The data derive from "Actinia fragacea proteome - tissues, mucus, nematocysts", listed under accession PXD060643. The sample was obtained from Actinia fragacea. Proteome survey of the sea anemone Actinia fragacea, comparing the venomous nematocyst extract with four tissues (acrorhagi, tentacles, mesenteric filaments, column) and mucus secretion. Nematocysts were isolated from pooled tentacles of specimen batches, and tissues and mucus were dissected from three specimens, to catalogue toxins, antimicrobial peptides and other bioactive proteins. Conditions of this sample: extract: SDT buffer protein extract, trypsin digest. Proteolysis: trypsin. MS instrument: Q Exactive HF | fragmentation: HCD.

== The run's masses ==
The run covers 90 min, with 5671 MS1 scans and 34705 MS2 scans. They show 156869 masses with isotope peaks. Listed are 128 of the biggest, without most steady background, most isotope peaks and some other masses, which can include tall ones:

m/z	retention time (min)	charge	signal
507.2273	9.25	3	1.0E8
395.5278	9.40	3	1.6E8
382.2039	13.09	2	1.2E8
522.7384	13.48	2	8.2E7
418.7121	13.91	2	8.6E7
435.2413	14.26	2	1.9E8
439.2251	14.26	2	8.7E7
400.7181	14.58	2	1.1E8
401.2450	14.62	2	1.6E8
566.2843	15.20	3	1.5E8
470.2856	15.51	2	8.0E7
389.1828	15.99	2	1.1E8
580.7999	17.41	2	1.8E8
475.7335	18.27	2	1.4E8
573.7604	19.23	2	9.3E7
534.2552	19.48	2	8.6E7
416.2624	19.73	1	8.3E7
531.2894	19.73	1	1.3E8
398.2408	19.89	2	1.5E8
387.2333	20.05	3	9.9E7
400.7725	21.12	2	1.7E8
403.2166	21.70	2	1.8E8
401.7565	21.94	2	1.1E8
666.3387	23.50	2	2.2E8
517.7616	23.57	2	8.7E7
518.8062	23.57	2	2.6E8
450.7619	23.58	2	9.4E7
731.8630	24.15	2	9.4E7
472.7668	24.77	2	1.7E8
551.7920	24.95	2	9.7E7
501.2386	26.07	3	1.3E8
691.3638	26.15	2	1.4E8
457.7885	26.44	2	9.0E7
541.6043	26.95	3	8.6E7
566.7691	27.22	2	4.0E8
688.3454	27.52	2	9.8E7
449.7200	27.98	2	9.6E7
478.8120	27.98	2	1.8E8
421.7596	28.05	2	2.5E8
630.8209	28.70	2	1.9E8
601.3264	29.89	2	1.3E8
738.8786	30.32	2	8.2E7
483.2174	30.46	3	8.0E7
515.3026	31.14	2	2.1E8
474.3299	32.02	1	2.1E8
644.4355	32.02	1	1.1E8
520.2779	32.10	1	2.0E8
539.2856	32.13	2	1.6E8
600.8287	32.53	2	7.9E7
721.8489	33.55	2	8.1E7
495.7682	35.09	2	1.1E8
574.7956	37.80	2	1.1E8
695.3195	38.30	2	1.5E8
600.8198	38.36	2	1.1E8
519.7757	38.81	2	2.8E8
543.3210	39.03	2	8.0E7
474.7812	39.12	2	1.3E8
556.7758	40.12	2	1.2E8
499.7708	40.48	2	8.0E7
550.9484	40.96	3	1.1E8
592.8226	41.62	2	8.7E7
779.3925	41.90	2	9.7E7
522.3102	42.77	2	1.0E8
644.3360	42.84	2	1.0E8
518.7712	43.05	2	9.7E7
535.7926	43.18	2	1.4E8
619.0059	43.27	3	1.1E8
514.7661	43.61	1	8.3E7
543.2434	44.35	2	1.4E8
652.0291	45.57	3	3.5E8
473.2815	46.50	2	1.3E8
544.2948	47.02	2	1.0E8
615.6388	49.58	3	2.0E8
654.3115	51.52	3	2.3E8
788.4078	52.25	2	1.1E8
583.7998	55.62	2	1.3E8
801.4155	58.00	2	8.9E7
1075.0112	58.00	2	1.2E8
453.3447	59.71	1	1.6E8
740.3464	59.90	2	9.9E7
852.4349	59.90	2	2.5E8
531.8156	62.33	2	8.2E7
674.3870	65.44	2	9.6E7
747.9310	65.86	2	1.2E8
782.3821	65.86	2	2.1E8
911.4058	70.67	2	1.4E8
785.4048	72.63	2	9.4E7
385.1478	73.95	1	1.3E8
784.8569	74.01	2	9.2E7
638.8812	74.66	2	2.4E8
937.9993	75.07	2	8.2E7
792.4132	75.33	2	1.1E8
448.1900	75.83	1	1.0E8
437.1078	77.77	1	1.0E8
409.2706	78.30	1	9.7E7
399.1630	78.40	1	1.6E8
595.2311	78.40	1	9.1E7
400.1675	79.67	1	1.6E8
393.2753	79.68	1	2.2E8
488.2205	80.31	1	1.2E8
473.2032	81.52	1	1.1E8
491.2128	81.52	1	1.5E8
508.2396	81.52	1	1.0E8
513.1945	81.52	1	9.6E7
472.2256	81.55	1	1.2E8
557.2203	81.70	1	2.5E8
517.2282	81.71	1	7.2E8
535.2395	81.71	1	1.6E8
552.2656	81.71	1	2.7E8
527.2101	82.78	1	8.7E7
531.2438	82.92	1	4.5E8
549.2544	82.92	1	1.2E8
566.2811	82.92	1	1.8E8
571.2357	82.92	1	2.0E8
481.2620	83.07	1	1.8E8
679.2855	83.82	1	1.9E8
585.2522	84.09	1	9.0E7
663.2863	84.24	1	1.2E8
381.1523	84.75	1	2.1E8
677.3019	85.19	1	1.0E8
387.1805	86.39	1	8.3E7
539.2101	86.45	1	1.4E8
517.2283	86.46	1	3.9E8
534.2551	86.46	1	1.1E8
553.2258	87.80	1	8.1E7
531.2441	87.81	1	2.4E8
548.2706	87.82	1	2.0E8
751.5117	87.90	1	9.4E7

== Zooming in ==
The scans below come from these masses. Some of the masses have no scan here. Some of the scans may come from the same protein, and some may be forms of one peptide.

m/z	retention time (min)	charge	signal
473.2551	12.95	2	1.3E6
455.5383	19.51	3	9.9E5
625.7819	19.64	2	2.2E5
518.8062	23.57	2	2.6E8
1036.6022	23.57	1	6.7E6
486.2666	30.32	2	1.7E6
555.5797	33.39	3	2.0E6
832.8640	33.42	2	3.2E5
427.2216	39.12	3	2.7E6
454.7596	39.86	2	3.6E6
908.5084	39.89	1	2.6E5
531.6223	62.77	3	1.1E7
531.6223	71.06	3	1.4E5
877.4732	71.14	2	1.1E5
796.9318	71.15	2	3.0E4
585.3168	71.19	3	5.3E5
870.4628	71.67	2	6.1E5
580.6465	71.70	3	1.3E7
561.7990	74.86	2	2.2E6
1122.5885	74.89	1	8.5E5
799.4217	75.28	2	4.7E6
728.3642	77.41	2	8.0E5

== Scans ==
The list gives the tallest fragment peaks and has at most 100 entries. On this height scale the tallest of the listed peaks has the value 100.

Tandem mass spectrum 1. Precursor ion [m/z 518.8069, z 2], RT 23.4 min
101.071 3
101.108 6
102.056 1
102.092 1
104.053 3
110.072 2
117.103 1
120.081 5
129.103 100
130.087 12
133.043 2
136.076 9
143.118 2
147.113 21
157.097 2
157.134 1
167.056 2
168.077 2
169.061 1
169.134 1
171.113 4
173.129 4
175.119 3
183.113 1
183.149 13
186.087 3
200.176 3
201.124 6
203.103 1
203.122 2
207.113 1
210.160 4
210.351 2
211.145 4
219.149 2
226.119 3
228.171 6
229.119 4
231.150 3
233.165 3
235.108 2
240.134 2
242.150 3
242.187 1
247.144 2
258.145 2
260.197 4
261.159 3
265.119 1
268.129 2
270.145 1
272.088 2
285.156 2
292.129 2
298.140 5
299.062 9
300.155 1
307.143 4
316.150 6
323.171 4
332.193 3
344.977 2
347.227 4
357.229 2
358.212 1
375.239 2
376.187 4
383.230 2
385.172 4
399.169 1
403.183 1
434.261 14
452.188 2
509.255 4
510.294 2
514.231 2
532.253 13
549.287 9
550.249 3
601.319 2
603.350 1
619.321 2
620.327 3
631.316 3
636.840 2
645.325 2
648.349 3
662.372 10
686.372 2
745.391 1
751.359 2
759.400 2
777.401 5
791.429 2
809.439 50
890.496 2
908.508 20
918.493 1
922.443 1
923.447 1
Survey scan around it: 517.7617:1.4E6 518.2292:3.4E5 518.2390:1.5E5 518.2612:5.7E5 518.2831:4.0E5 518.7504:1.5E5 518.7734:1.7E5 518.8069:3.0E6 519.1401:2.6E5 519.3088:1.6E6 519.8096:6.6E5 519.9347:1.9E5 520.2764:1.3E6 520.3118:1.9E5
Candidate: KVFIDSSIK 99%
Matched peaks: {"a1": 101.11, "imm F": 120.08, "y1-H2O": 129.10, "y1-NH3": 130.09, "y1": 147.11, "internal SI-CO": 173.13, "internal SI-H2O": 183.11, "a2": 200.18, "internal SI": 201.12, "b2-H2O": 210.16, "b2-NH3": 211.15, "internal VF-CO": 219.15, "b2": 228.17, "internal ID": 229.12, "internal FI-CO": 233.17, "y2-H2O": 242.19, "internal VF": 247.14, "y2": 260.20, "internal FI": 261.16, "internal IDS-H2O": 298.14, "internal IDS": 316.15, "y3": 347.23, "b3-H2O": 357.23, "b3-NH3": 358.21, "b3": 375.24, "internal FID": 376.19, "internal IDSS": 403.18, "y4": 434.26, "precursor-NH3²⁺": 510.29, "y5": 549.29, "b5": 603.35, "y6": 662.37, "b7-H2O": 759.40, "y7-H2O": 791.43, "y7": 809.44, "b8": 890.50, "y8": 908.51}

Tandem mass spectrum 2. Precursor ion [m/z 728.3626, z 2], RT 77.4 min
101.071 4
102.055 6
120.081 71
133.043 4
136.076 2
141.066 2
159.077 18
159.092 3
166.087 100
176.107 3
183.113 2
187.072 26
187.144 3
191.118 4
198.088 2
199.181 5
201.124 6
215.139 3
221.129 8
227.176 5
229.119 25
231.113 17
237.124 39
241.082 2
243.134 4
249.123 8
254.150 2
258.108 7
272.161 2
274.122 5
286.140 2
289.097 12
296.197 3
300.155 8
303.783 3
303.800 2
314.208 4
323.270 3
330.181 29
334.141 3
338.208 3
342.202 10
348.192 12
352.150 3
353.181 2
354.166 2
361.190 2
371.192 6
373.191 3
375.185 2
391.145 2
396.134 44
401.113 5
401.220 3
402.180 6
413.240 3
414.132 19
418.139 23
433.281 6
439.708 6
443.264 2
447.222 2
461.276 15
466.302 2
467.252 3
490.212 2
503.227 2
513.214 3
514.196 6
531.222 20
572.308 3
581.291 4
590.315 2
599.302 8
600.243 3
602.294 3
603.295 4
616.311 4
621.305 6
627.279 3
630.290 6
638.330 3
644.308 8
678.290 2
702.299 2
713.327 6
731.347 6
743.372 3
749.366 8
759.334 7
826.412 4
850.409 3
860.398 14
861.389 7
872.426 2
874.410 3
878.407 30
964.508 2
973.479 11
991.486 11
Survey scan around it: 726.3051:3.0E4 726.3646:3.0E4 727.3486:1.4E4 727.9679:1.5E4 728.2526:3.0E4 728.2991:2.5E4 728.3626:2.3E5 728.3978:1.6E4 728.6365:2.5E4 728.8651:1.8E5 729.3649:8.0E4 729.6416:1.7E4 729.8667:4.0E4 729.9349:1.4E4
Candidate: FTVLC[Carbamidomethyl]QELLDAF 99%
Matched peaks: {"imm Q": 101.07, "imm E": 102.06, "imm F": 120.08, "imm C(cam)": 133.04, "internal DA-CO": 159.08, "y1": 166.09, "internal TV-H2O": 183.11, "internal DA": 187.07, "internal LL-CO": 199.18, "internal TV": 201.12, "internal EL-CO": 215.14, "a2": 221.13, "internal LL": 227.18, "internal LD": 229.12, "b2-H2O": 231.11, "y2": 237.12, "internal EL": 243.13, "b2": 249.12, "internal QE": 258.11, "internal LC[Carbamidomethyl]": 274.12, "internal C[Carbamidomethyl]Q": 289.10, "internal TVL-H2O": 296.20, "internal LDA": 300.16, "internal TVL": 314.21, "b3-H2O": 330.18, "y3-H2O": 334.14, "internal LLD": 342.20, "b3": 348.19, "y3": 352.15, "internal QEL-H2O": 353.18, "internal QEL": 371.19, "internal VLC[Carbamidomethyl]": 373.19, "internal LC[Carbamidomethyl]Q": 402.18, "internal LLDA": 413.24, "internal C[Carbamidomethyl]QE": 418.14, "a4": 433.28, "b4-H2O": 443.26, "y4-H2O": 447.22, "b4": 461.28, "internal LC[Carbamidomethyl]QE": 531.22, "b5-H2O": 603.30, "b5": 621.31, "b6": 749.37, "a7": 850.41, "b7-H2O": 860.40, "b7-NH3": 861.39, "b7": 878.41, "b8-H2O": 973.48, "b8": 991.49}

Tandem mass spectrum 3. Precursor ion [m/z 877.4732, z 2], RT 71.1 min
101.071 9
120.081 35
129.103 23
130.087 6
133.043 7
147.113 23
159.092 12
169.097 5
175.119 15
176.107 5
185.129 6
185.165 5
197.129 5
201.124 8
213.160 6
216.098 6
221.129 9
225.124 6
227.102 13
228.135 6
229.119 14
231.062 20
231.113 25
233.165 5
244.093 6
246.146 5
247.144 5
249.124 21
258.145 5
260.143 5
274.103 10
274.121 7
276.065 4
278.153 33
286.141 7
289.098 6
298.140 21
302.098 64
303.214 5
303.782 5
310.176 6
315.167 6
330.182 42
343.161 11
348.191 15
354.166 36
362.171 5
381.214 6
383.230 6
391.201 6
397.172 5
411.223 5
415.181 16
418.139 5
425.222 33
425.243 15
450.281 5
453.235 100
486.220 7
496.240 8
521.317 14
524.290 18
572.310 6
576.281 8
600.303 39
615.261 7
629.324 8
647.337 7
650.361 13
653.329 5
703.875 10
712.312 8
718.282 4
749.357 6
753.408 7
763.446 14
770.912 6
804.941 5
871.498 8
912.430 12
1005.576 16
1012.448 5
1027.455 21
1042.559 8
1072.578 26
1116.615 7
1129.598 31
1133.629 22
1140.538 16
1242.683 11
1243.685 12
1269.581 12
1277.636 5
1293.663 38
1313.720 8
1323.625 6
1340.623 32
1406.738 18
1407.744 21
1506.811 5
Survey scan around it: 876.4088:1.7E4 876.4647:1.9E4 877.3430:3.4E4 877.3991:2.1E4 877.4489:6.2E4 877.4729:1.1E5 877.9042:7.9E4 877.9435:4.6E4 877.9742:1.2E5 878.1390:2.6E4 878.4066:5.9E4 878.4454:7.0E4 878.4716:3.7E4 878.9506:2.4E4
Candidate: no reliable match

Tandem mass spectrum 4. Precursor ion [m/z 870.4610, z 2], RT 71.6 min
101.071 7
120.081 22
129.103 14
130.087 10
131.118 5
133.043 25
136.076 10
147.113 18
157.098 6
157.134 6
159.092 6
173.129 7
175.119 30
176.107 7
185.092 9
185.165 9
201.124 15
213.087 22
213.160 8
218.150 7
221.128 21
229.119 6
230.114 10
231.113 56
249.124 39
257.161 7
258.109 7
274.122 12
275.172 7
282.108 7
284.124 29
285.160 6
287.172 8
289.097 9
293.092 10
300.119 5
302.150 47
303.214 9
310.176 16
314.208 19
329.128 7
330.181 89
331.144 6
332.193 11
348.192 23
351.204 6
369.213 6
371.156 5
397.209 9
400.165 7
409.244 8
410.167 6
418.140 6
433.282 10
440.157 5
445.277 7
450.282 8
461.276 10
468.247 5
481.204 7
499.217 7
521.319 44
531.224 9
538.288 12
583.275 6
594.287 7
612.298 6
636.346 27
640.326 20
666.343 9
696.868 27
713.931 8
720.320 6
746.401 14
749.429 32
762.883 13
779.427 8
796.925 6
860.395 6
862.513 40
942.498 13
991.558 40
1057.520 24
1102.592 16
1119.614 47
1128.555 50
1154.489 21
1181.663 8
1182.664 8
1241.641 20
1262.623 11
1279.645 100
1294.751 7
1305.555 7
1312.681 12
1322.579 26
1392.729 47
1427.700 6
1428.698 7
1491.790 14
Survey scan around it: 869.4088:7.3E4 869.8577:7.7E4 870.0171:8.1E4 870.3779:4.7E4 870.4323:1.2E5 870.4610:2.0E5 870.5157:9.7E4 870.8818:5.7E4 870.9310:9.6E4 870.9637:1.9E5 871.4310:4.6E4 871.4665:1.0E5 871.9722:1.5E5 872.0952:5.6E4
Compared with scan 2, the neutral mass is about 284.20 Da heavier. The peaks in common include scan 2's b2, b3 and b4. Moved by the same mass: that scan's y1 to 450.28 (y3 here), y2 to 521.32 (y4 here), y3 to 636.35 (y5 here).
Candidate: FTVLC[Carbamidomethyl]QELLDAFKR 99%
Matched peaks: {"imm Q": 101.07, "imm F": 120.08, "imm C(cam)": 133.04, "internal TV-CO": 173.13, "y1": 175.12, "internal VL-CO": 185.17, "internal TV": 201.12, "internal VL": 213.16, "a2": 221.13, "internal LD": 229.12, "internal QE-CO": 230.11, "b2-H2O": 231.11, "b2": 249.12, "internal QE": 258.11, "internal LC[Carbamidomethyl]": 274.12, "internal C[Carbamidomethyl]Q": 289.10, "y2": 303.21, "internal TVL": 314.21, "b3-H2O": 330.18, "b3": 348.19, "internal C[Carbamidomethyl]QE": 418.14, "a4": 433.28, "y3": 450.28, "b4": 461.28, "y4": 521.32, "internal LC[Carbamidomethyl]QE": 531.22, "y5": 636.35, "y10²⁺": 640.33, "y11²⁺": 696.87, "y12²⁺": 746.40, "y6": 749.43, "y13²⁺": 796.93, "b7-H2O": 860.40, "y7": 862.51, "y8": 991.56, "y9-NH3": 1102.59, "y9": 1119.61, "y10-NH3": 1262.62, "y10": 1279.65, "y11": 1392.73, "y12": 1491.79}
Likely also present: AGSPDALADYLQEVYK [z=2] - y1 147.11, y2 310.18, y3 409.24, b6 499.22, y4 538.29, b7 612.30, y5 666.34, y6 779.43, y7 942.50, y8 1057.52, y9 1128.56, y10 1241.64, y11 1312.68, y12 1427.70

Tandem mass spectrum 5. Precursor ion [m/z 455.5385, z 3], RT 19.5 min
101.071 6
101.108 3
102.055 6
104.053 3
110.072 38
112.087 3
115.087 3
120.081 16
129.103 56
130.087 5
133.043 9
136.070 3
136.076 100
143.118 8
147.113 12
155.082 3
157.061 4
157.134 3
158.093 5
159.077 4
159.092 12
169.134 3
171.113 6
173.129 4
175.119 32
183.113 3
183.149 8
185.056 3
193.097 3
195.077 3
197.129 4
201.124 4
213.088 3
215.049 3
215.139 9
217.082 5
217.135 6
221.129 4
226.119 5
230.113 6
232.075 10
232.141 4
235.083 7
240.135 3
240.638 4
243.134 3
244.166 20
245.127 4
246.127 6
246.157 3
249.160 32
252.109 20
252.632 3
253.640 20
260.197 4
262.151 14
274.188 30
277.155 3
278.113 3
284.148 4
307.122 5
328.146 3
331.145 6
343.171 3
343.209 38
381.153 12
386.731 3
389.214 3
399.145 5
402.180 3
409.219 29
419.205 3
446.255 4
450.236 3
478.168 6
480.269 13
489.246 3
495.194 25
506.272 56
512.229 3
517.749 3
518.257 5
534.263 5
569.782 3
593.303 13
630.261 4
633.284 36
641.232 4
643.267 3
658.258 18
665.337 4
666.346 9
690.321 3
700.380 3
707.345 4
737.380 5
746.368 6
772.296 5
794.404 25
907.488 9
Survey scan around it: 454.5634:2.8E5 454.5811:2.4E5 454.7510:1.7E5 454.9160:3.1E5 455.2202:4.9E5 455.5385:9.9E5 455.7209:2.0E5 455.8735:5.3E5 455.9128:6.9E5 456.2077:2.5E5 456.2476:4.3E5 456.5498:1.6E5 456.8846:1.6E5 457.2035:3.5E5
Candidate: NHENYNSPFSR 99%
Matched peaks: {"imm E": 102.06, "imm H": 110.07, "imm R-NH3": 112.09, "imm F": 120.08, "imm Y": 136.08, "y1-NH3": 158.09, "y1": 175.12, "b2-NH3": 235.08, "y2-NH3": 245.13, "b2": 252.11, "y4²⁺": 253.64, "y2": 262.15, "internal NY": 278.11, "b3": 381.15, "y3": 409.22, "b4-NH3": 478.17, "y4-NH3": 489.25, "b4": 495.19, "y4": 506.27, "y5": 593.30, "a5": 630.26, "b5-NH3": 641.23, "b5": 658.26, "y6-NH3": 690.32, "y6": 707.35, "b6": 772.30}

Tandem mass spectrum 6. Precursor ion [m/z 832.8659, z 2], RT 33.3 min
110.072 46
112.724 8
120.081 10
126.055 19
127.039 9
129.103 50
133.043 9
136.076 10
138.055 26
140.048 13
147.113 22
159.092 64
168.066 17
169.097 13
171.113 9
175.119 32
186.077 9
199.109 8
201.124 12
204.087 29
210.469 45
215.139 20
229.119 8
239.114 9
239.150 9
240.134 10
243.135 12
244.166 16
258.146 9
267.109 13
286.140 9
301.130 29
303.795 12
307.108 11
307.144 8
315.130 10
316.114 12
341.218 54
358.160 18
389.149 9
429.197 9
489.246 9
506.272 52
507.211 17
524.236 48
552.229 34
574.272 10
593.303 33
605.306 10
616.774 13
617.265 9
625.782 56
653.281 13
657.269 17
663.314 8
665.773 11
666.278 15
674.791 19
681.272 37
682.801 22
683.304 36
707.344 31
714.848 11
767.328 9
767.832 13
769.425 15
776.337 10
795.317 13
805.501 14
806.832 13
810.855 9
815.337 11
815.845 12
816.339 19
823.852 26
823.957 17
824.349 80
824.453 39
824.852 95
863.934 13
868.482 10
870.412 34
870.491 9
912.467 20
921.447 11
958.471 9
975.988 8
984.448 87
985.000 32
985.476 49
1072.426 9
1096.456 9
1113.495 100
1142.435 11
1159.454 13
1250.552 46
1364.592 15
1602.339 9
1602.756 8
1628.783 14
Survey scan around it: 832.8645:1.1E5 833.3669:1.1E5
Relative to scan 5, this peptide measures about 300.12 Da heavier. Shared peaks include that scan's y1, y4, y5 and y6. Moved by the same mass: scan 5's b2 to 552.23 (b5 here), b3 to 681.27 (b6 here), b4 to 795.32 (b7 here), b6 to 1072.43 (b9 here).
Candidate: GGWNHENYNSPFSR 99%
Matched peaks: {"imm H": 110.07, "imm F": 120.08, "imm Y": 136.08, "imm W": 159.09, "y1": 175.12, "internal HE-CO": 239.11, "internal HE": 267.11, "b3": 301.13, "y4-NH3": 489.25, "y4": 506.27, "a5": 524.24, "b5": 552.23, "y5": 593.30, "y10-H2O²⁺": 616.77, "y10-NH3²⁺": 617.27, "y10²⁺": 625.78, "a6": 653.28, "b6": 681.27, "y11²⁺": 682.80, "y11²⁺ iso1": 683.30, "y6": 707.34, "y12-NH3²⁺": 767.33, "y12-NH3²⁺ iso1": 767.83, "b7": 795.32, "precursor-H2O²⁺": 823.85, "precursor-NH3²⁺": 824.35, "precursor-NH3²⁺ iso1": 824.85, "y7": 870.41, "y8": 984.45, "b9": 1072.43, "y9-NH3": 1096.46, "y9": 1113.50, "b10-NH3": 1142.44, "b10": 1159.45, "y10": 1250.55, "y11": 1364.59}

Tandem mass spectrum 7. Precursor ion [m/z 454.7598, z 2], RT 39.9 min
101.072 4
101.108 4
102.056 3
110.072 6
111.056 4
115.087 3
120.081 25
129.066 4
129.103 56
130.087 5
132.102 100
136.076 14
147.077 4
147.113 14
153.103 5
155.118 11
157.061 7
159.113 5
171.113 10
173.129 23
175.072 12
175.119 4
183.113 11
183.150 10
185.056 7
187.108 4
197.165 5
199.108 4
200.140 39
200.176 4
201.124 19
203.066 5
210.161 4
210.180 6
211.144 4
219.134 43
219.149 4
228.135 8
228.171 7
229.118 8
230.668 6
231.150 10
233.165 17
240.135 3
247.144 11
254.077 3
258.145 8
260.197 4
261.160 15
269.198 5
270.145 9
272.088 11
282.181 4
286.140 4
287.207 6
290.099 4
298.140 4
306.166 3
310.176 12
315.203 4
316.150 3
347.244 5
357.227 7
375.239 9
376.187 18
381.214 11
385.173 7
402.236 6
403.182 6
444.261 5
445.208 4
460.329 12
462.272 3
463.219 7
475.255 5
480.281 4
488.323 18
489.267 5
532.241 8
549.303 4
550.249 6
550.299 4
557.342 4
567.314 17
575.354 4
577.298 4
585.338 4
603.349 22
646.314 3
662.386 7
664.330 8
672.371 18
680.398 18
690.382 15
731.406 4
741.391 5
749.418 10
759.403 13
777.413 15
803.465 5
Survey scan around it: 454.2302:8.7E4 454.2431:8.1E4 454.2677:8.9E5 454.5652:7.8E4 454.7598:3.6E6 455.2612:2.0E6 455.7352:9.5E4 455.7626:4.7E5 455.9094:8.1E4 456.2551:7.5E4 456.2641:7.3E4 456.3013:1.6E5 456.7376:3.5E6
Against scan 1, the neutral mass is about 128.09 Da lighter. Shared peaks include scan 1's b2, b3 and b5. Shifted by that mass: that scan's y2 to 132.10 (y1 here), y3 to 219.13 (y2 here), y4 to 306.17 (y3 here).
Candidate: KVFIDSSI 99%
Matched peaks: {"a1": 101.11, "imm F": 120.08, "y1": 132.10, "a2": 200.18, "y2-H2O": 201.12, "b2-H2O": 210.16, "b2-NH3": 211.14, "y2": 219.13, "b2": 228.17, "internal DSS-H2O": 272.09, "internal DSS": 290.10, "internal IDS-H2O": 298.14, "y3": 306.17, "internal IDS": 316.15, "a3": 347.24, "b3-H2O": 357.23, "b3": 375.24, "internal FID": 376.19, "y4-H2O": 403.18, "a4": 460.33, "internal FIDS": 463.22, "internal VFID": 475.26, "b4": 488.32, "a5": 575.35, "b5-H2O": 585.34, "b5": 603.35, "a6": 662.39, "b6-H2O": 672.37, "b6": 690.38, "a7": 749.42, "b7-H2O": 759.40, "b7": 777.41}

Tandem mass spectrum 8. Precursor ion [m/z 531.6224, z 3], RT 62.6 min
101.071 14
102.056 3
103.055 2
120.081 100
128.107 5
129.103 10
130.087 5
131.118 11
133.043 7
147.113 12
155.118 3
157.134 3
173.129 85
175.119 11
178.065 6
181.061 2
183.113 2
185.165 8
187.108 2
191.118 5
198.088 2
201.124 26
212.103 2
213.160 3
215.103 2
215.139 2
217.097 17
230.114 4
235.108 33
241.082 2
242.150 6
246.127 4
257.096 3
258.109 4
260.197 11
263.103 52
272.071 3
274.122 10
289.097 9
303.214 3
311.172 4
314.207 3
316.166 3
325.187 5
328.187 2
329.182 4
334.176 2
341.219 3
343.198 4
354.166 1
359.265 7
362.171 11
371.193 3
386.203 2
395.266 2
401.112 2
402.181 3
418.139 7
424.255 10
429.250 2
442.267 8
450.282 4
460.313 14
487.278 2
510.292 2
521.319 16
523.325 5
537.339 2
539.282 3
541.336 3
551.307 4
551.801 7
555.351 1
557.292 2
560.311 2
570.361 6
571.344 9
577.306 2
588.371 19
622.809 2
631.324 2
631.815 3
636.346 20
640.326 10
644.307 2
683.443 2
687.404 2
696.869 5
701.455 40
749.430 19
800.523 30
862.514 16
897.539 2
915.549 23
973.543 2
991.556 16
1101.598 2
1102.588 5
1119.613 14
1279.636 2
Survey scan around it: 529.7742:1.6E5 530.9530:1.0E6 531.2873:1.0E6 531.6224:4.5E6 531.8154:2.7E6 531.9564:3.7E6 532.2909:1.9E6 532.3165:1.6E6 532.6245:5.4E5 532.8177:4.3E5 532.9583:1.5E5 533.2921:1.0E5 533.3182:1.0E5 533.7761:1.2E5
Compared with scan 4, the neutral mass is about 147.06 Da lighter. Shared peaks include that scan's y5, y6, y7, y8, y9, y10, y10²⁺ and y11²⁺. Moved by the same mass: scan 4's b3 to 201.12 (b2 here), b4 to 314.21 (b3 here).
Candidate: TVLC[Carbamidomethyl]QELLDAFKR 99%
Matched peaks: {"imm Q": 101.07, "imm E": 102.06, "imm F": 120.08, "imm C(cam)": 133.04, "a2": 173.13, "y1": 175.12, "b2-H2O": 183.11, "internal VL-CO": 185.17, "b2": 201.12, "internal VL": 213.16, "internal QE-CO": 230.11, "internal LC[Carbamidomethyl]-CO": 246.13, "internal QE": 258.11, "internal LC[Carbamidomethyl]": 274.12, "internal C[Carbamidomethyl]Q": 289.10, "y2": 303.21, "b3": 314.21, "internal QEL": 371.19, "internal LC[Carbamidomethyl]Q": 402.18, "internal C[Carbamidomethyl]QE": 418.14, "y3": 450.28, "y8-H2O²⁺": 487.28, "y4": 521.32, "y9-H2O²⁺": 551.31, "y9-NH3²⁺": 551.80, "y9²⁺": 560.31, "y10-H2O²⁺": 631.32, "y10-NH3²⁺": 631.82, "y5": 636.35, "y10²⁺": 640.33, "y11²⁺": 696.87, "y6": 749.43, "y7": 862.51, "y8-H2O": 973.54, "y8": 991.56, "y9-H2O": 1101.60, "y9-NH3": 1102.59, "y9": 1119.61, "y10": 1279.64}

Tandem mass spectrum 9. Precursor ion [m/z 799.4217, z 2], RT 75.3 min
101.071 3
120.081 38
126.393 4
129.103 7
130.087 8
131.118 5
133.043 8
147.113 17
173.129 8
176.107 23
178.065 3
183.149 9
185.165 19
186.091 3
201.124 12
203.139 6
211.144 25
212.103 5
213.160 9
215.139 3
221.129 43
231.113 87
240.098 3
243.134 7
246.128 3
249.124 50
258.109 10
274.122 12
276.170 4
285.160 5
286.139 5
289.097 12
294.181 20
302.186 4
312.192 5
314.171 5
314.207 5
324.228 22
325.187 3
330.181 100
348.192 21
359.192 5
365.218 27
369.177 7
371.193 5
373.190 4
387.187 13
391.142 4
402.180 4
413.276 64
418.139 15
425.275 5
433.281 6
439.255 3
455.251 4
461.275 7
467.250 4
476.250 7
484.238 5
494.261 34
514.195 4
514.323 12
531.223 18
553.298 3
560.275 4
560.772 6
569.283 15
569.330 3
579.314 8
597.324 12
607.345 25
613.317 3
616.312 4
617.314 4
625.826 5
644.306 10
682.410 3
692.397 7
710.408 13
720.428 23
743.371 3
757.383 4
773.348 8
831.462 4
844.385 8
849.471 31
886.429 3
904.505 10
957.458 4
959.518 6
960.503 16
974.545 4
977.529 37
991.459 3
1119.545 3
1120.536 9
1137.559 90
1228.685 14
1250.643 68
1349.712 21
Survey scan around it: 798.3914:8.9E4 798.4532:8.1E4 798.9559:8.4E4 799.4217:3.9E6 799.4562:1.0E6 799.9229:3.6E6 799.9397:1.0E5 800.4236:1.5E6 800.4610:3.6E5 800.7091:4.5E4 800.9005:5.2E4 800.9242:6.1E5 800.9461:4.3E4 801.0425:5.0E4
Candidate: unidentified

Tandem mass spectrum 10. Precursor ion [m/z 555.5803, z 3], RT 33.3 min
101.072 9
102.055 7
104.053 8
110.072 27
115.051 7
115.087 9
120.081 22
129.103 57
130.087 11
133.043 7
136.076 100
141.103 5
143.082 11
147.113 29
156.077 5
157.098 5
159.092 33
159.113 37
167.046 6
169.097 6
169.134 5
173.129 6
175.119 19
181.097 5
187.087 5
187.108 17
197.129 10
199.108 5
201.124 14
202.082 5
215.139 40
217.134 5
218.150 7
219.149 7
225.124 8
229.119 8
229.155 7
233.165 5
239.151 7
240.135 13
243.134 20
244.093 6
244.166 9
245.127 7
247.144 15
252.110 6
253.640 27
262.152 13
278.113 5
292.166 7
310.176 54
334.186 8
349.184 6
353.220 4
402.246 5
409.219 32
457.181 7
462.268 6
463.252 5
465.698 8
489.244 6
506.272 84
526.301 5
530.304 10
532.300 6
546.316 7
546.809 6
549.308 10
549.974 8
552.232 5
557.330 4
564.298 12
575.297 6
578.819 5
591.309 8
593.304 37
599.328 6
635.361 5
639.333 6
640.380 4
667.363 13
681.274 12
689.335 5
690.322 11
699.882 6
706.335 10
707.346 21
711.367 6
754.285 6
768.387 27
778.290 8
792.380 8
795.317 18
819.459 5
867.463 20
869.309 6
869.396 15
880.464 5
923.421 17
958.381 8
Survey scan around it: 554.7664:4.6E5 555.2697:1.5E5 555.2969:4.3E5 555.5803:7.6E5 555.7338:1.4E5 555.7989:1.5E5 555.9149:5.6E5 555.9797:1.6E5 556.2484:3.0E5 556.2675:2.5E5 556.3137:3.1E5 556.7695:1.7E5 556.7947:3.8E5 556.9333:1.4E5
The same neutral mass as scan 6, at another charge and at about the same time. The peaks in common include that scan's b5, b6, b7, y1, y4, y5 and y6.
Candidate: GGWNHENYNSPFSR 99%
Matched peaks: {"imm E": 102.06, "imm H": 110.07, "b2": 115.05, "imm F": 120.08, "imm Y": 136.08, "imm W": 159.09, "y1": 175.12, "y2-NH3": 245.13, "y4²⁺": 253.64, "y2": 262.15, "y3": 409.22, "y4-NH3": 489.24, "y4": 506.27, "b5": 552.23, "y5-H2O": 575.30, "y5": 593.30, "b6": 681.27, "y6-H2O": 689.34, "y6-NH3": 690.32, "y6": 707.35, "b7-NH3": 778.29, "b7": 795.32, "b8": 958.38}

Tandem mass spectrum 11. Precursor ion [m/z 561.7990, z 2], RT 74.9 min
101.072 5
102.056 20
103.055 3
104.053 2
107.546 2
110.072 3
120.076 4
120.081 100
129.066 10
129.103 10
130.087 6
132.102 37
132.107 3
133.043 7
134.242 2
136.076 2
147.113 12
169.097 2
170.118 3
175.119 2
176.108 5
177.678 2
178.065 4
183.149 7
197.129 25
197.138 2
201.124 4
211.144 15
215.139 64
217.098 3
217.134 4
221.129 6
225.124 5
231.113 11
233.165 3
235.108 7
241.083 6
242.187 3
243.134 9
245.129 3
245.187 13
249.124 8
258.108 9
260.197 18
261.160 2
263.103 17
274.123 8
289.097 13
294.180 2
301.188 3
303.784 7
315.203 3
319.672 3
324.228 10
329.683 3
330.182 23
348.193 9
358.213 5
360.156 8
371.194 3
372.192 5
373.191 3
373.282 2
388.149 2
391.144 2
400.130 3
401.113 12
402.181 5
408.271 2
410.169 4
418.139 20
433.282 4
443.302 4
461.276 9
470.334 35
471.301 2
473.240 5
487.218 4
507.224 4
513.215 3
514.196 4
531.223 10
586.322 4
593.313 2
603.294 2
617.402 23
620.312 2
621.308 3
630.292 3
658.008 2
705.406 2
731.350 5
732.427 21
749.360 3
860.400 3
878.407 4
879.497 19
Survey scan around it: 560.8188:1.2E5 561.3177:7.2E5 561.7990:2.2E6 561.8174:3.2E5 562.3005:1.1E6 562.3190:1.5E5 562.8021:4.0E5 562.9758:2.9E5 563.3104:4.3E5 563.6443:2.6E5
Relative to scan 2, this peptide measures about 333.13 Da lighter. Shared peaks include that scan's b2, b3, b4, b5, b6 and b7.
Candidate: FTVLC[Carbamidomethyl]QELL 99%
Matched peaks: {"imm Q": 101.07, "imm E": 102.06, "imm F": 120.08, "y1": 132.10, "imm C(cam)": 133.04, "a2": 221.13, "b2-H2O": 231.11, "y2": 245.19, "b2": 249.12, "b3-H2O": 330.18, "b3": 348.19, "internal QEL": 371.19, "internal VLC[Carbamidomethyl]": 373.19, "internal C[Carbamidomethyl]QE-H2O": 400.13, "internal LC[Carbamidomethyl]Q": 402.18, "internal C[Carbamidomethyl]QE": 418.14, "a4": 433.28, "b4": 461.28, "internal LC[Carbamidomethyl]QE": 531.22, "a5": 593.31, "b5-H2O": 603.29, "b5": 621.31, "b6-H2O": 731.35, "b6": 749.36, "b7-H2O": 860.40, "b7": 878.41}

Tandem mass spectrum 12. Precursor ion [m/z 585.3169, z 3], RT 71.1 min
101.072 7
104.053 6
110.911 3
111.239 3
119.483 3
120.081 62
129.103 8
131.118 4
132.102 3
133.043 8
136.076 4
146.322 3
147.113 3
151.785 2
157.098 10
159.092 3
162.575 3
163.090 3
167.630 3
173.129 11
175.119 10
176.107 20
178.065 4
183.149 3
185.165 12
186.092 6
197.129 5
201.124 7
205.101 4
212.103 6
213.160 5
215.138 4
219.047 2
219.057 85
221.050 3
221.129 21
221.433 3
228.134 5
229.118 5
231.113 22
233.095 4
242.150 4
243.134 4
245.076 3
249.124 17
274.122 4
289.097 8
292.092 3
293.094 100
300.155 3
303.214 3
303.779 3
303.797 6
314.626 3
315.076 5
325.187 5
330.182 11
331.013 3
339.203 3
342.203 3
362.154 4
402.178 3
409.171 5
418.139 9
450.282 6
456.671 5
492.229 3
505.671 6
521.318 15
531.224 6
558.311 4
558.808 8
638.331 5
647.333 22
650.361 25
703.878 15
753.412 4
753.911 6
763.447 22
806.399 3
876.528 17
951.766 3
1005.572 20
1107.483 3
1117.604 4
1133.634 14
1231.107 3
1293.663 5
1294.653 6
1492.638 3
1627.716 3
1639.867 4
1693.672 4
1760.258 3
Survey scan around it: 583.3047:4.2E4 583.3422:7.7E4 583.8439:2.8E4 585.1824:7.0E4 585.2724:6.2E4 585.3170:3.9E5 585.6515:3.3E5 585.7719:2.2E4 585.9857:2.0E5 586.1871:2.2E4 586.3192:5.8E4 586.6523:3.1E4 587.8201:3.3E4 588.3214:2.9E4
Candidate: not identified

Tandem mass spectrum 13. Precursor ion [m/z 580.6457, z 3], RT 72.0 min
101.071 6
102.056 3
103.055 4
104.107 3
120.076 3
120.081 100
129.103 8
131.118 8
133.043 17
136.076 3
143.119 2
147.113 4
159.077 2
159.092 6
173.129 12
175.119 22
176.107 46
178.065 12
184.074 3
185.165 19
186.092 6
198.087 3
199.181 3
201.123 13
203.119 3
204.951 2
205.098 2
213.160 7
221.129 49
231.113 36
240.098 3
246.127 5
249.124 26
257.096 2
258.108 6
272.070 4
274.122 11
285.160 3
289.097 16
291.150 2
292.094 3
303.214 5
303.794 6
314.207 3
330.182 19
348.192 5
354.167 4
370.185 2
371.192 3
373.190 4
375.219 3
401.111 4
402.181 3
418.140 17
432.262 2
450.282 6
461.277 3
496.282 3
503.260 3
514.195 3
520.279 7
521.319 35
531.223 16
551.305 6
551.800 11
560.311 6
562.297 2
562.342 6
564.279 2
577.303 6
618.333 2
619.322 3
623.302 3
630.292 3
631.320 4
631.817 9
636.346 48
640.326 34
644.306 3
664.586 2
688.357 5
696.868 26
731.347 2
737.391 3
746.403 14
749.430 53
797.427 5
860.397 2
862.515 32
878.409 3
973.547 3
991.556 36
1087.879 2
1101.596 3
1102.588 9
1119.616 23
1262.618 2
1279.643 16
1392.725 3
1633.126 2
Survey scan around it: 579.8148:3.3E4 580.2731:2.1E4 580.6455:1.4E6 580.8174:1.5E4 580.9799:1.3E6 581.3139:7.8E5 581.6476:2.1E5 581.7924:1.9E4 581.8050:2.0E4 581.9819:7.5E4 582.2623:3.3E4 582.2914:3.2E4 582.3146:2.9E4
Same neutral mass as scan 4, in a different charge state and at about the same time. Shared peaks include scan 4's y7, y8, y9, y10, y10²⁺, y11, y11²⁺ and y12²⁺.
Candidate: FTVLC[Carbamidomethyl]QELLDAFKR 99%
Matched peaks: {"imm Q": 101.07, "imm E": 102.06, "imm F": 120.08, "imm C(cam)": 133.04, "internal TV-CO": 173.13, "y1": 175.12, "internal VL-CO": 185.17, "internal TV": 201.12, "internal VL": 213.16, "a2": 221.13, "b2-H2O": 231.11, "internal QE-H2O": 240.10, "internal LC[Carbamidomethyl]-CO": 246.13, "b2": 249.12, "internal QE": 258.11, "internal LC[Carbamidomethyl]": 274.12, "internal C[Carbamidomethyl]Q": 289.10, "y2": 303.21, "internal TVL": 314.21, "b3-H2O": 330.18, "b3": 348.19, "internal QEL": 371.19, "internal VLC[Carbamidomethyl]": 373.19, "y6²⁺": 375.22, "internal LC[Carbamidomethyl]Q": 402.18, "internal C[Carbamidomethyl]QE": 418.14, "y3": 450.28, "b4": 461.28, "y8²⁺": 496.28, "y4": 521.32, "internal LC[Carbamidomethyl]QE": 531.22, "y9-H2O²⁺": 551.31, "y9-NH3²⁺": 551.80, "y9²⁺": 560.31, "y5-H2O": 618.33, "y5-NH3": 619.32, "y10-H2O²⁺": 631.32, "y10-NH3²⁺": 631.82, "y5": 636.35, "y10²⁺": 640.33, "y11-NH3²⁺": 688.36, "y11²⁺": 696.87, "b6-H2O": 731.35, "y12-H2O²⁺": 737.39, "y12²⁺": 746.40, "y6": 749.43, "b7-H2O": 860.40, "y7": 862.52, "b7": 878.41, "y8-H2O": 973.55, "y8": 991.56, "y9-H2O": 1101.60, "y9-NH3": 1102.59, "y9": 1119.62, "y10-NH3": 1262.62, "y10": 1279.64, "y11": 1392.73}

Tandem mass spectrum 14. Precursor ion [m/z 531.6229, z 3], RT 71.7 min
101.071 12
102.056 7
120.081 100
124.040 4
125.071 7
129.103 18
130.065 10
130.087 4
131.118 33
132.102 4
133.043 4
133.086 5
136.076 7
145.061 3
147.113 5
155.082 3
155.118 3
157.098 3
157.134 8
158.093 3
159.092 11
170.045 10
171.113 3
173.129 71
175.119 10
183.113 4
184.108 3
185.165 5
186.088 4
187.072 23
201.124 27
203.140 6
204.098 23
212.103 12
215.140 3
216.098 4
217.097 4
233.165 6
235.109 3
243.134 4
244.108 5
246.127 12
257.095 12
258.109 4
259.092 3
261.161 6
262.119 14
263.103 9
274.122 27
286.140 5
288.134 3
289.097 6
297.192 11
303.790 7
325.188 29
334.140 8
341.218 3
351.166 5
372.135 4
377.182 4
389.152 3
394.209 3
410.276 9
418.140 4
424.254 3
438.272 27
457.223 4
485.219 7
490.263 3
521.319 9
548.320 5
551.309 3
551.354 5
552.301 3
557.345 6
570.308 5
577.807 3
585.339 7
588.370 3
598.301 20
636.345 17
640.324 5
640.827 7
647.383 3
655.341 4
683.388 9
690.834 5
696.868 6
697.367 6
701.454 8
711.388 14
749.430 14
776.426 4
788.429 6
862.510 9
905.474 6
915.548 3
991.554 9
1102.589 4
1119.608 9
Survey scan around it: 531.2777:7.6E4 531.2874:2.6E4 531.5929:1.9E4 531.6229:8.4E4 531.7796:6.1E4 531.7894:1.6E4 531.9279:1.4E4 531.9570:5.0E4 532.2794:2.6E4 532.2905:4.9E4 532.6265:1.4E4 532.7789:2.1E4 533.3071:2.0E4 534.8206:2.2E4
The same precursor as scan 8, but 9 min later. Shared peaks include scan 8's y4, y5, y6, y7, y8, y9, y10²⁺ and y11²⁺.
Candidate: TVLC[Carbamidomethyl]QELLDAFKR 99%
Matched peaks: {"imm Q": 101.07, "imm E": 102.06, "imm F": 120.08, "imm C(cam)": 133.04, "y1-NH3": 158.09, "a2": 173.13, "y1": 175.12, "b2-H2O": 183.11, "b2": 201.12, "y4²⁺": 261.16, "internal DAF": 334.14, "internal C[Carbamidomethyl]QE": 418.14, "y4": 521.32, "y9-H2O²⁺": 551.31, "y5": 636.35, "y10²⁺": 640.32, "y10²⁺ iso1": 640.83, "y11²⁺": 696.87, "y11²⁺ iso1": 697.37, "y6": 749.43, "y7": 862.51, "y8": 991.55, "y9-NH3": 1102.59, "y9": 1119.61}

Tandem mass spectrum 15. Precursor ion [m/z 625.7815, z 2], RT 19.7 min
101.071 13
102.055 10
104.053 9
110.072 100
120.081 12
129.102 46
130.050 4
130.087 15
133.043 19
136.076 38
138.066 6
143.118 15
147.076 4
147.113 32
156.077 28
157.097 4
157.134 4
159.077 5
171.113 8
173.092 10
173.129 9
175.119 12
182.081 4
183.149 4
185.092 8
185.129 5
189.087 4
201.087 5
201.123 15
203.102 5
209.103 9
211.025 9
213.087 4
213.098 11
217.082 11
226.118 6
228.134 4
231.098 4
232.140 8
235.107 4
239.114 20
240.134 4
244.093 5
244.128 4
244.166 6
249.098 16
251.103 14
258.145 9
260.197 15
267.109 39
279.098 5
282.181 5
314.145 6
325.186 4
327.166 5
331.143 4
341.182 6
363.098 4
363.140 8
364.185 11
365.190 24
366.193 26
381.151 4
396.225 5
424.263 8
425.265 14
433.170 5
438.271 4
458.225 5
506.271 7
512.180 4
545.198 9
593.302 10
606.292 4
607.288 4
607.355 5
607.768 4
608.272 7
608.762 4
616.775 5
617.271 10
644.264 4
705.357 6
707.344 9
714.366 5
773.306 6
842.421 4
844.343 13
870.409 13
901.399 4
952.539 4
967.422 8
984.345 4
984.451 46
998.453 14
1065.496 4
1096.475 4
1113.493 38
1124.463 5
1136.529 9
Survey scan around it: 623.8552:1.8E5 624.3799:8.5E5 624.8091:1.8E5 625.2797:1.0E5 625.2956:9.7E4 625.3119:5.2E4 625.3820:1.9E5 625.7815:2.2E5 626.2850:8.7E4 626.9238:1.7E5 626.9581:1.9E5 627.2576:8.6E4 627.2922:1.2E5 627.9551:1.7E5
Against scan 5, this peptide measures about 114.05 Da lighter. Shared peaks include scan 5's y1, y4, y5 and y6. Shifted by that mass: that scan's b3 to 267.11 (b2 here), b4 to 381.15 (b3 here).
Candidate: HENYNSPFSR 99%
Matched peaks: {"imm E": 102.06, "imm H": 110.07, "imm F": 120.08, "imm Y": 136.08, "y1": 175.12, "a2": 239.11, "b2-H2O": 249.10, "b2": 267.11, "b3-H2O": 363.14, "b3": 381.15, "y4": 506.27, "y5": 593.30, "precursor-H2O²⁺": 616.78, "precursor-NH3²⁺": 617.27, "y6": 707.34, "y7": 870.41, "y8-NH3": 967.42, "y8": 984.45, "y9-NH3": 1096.48, "y9": 1113.49}

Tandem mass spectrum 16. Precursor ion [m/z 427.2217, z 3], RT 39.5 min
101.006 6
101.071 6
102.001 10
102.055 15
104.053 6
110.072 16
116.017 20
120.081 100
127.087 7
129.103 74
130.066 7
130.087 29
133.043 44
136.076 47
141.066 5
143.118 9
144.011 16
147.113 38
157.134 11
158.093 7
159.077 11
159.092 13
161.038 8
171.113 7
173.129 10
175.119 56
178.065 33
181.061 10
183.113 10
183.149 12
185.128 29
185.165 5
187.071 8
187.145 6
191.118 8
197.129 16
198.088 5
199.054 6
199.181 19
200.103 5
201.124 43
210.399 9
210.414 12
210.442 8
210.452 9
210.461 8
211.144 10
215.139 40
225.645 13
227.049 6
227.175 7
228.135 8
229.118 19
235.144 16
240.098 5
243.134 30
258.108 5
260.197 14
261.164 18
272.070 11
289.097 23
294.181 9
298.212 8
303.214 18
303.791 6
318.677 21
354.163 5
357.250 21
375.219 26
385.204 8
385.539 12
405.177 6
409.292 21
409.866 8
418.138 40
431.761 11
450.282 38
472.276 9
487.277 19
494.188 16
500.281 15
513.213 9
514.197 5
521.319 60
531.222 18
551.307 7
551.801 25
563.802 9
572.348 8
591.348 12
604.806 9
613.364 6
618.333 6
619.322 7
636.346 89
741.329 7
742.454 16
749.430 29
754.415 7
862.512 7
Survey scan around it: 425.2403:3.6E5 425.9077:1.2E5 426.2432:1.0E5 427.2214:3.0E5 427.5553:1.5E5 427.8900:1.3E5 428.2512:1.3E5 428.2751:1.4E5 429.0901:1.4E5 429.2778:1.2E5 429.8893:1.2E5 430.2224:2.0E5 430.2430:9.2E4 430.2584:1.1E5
Compared with scan 8, the neutral mass is about 313.20 Da lighter. The peaks in common include that scan's y1, y2, y3, y4, y5, y6 and y7.
Candidate: C[Carbamidomethyl]QELLDAFKR 99%
Matched peaks: {"imm Q": 101.07, "imm E": 102.06, "imm F": 120.08, "a1": 133.04, "y1-NH3": 158.09, "internal DA-CO": 159.08, "y1": 175.12, "internal DA": 187.07, "internal LL-CO": 199.18, "internal LD-CO": 201.12, "internal EL-CO": 215.14, "y3²⁺": 225.65, "internal LL": 227.18, "internal LD": 229.12, "internal QE-H2O": 240.10, "internal EL": 243.13, "internal QE": 258.11, "y4²⁺": 261.16, "b2-NH3": 272.07, "b2": 289.10, "y2": 303.21, "y5²⁺": 318.68, "y6²⁺": 375.22, "b3": 418.14, "y7²⁺": 431.76, "y3": 450.28, "y8-H2O²⁺": 487.28, "b4-H2O": 513.21, "b4-NH3": 514.20, "y4": 521.32, "b4": 531.22, "y9-H2O²⁺": 551.31, "y9-NH3²⁺": 551.80, "y5-H2O": 618.33, "y5-NH3": 619.32, "y5": 636.35, "b6-H2O": 741.33, "y6": 749.43, "y7": 862.51}

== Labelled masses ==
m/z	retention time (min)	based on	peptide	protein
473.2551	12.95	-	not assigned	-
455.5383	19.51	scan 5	NHENYNSPFSR	Acidic mammalian chitinase-like (A0A6P8J1N3)
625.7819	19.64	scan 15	HENYNSPFSR	Acidic mammalian chitinase-like (A0A6P8J1N3)
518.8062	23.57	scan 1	KVFIDSSIK	Acidic mammalian chitinase-like (A0A6P8J1N3)
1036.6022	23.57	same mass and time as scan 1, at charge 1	KVFIDSSIK	Acidic mammalian chitinase-like (A0A6P8J1N3)
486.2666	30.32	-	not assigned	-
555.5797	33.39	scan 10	GGWNHENYNSPFSR	Acidic mammalian chitinase-like (A0A6P8J1N3)
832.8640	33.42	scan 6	GGWNHENYNSPFSR	Acidic mammalian chitinase-like (A0A6P8J1N3)
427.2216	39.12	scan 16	C[Carbamidomethyl]QELLDAFKR	Acidic mammalian chitinase-like (A0A6P8J1N3)
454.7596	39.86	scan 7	KVFIDSSI	Acidic mammalian chitinase-like (A0A6P8J1N3)
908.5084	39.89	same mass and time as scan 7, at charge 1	KVFIDSSI	Acidic mammalian chitinase-like (A0A6P8J1N3)
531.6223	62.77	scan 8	TVLC[Carbamidomethyl]QELLDAFKR	Acidic mammalian chitinase-like (A0A6P8J1N3)
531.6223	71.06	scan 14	TVLC[Carbamidomethyl]QELLDAFKR	Acidic mammalian chitinase-like (A0A6P8J1N3)
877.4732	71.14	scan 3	not assigned	-
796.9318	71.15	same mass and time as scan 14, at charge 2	TVLC[Carbamidomethyl]QELLDAFKR	Acidic mammalian chitinase-like (A0A6P8J1N3)
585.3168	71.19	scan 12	not assigned	-
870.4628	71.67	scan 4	FTVLC[Carbamidomethyl]QELLDAFKR	Acidic mammalian chitinase-like (A0A6P8J1N3)
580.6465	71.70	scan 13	FTVLC[Carbamidomethyl]QELLDAFKR	Acidic mammalian chitinase-like (A0A6P8J1N3)
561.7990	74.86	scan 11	FTVLC[Carbamidomethyl]QELL	Acidic mammalian chitinase-like (A0A6P8J1N3)
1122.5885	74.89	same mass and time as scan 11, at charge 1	FTVLC[Carbamidomethyl]QELL	Acidic mammalian chitinase-like (A0A6P8J1N3)
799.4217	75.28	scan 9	not assigned	-
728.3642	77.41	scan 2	FTVLC[Carbamidomethyl]QELLDAF	Acidic mammalian chitinase-like (A0A6P8J1N3)

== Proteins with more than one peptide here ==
- Scans 1, 2, 4, 5, 6, 7, 8, 10, 11, 13, 14, 15 and 16: 10 peptides of Acidic mammalian chitinase-like (LOC116307680, A0A6P8J1N3, Actinia tenebrosa). These scans cover residues 95-108, 117-125 and 158-171 of its 453 residues.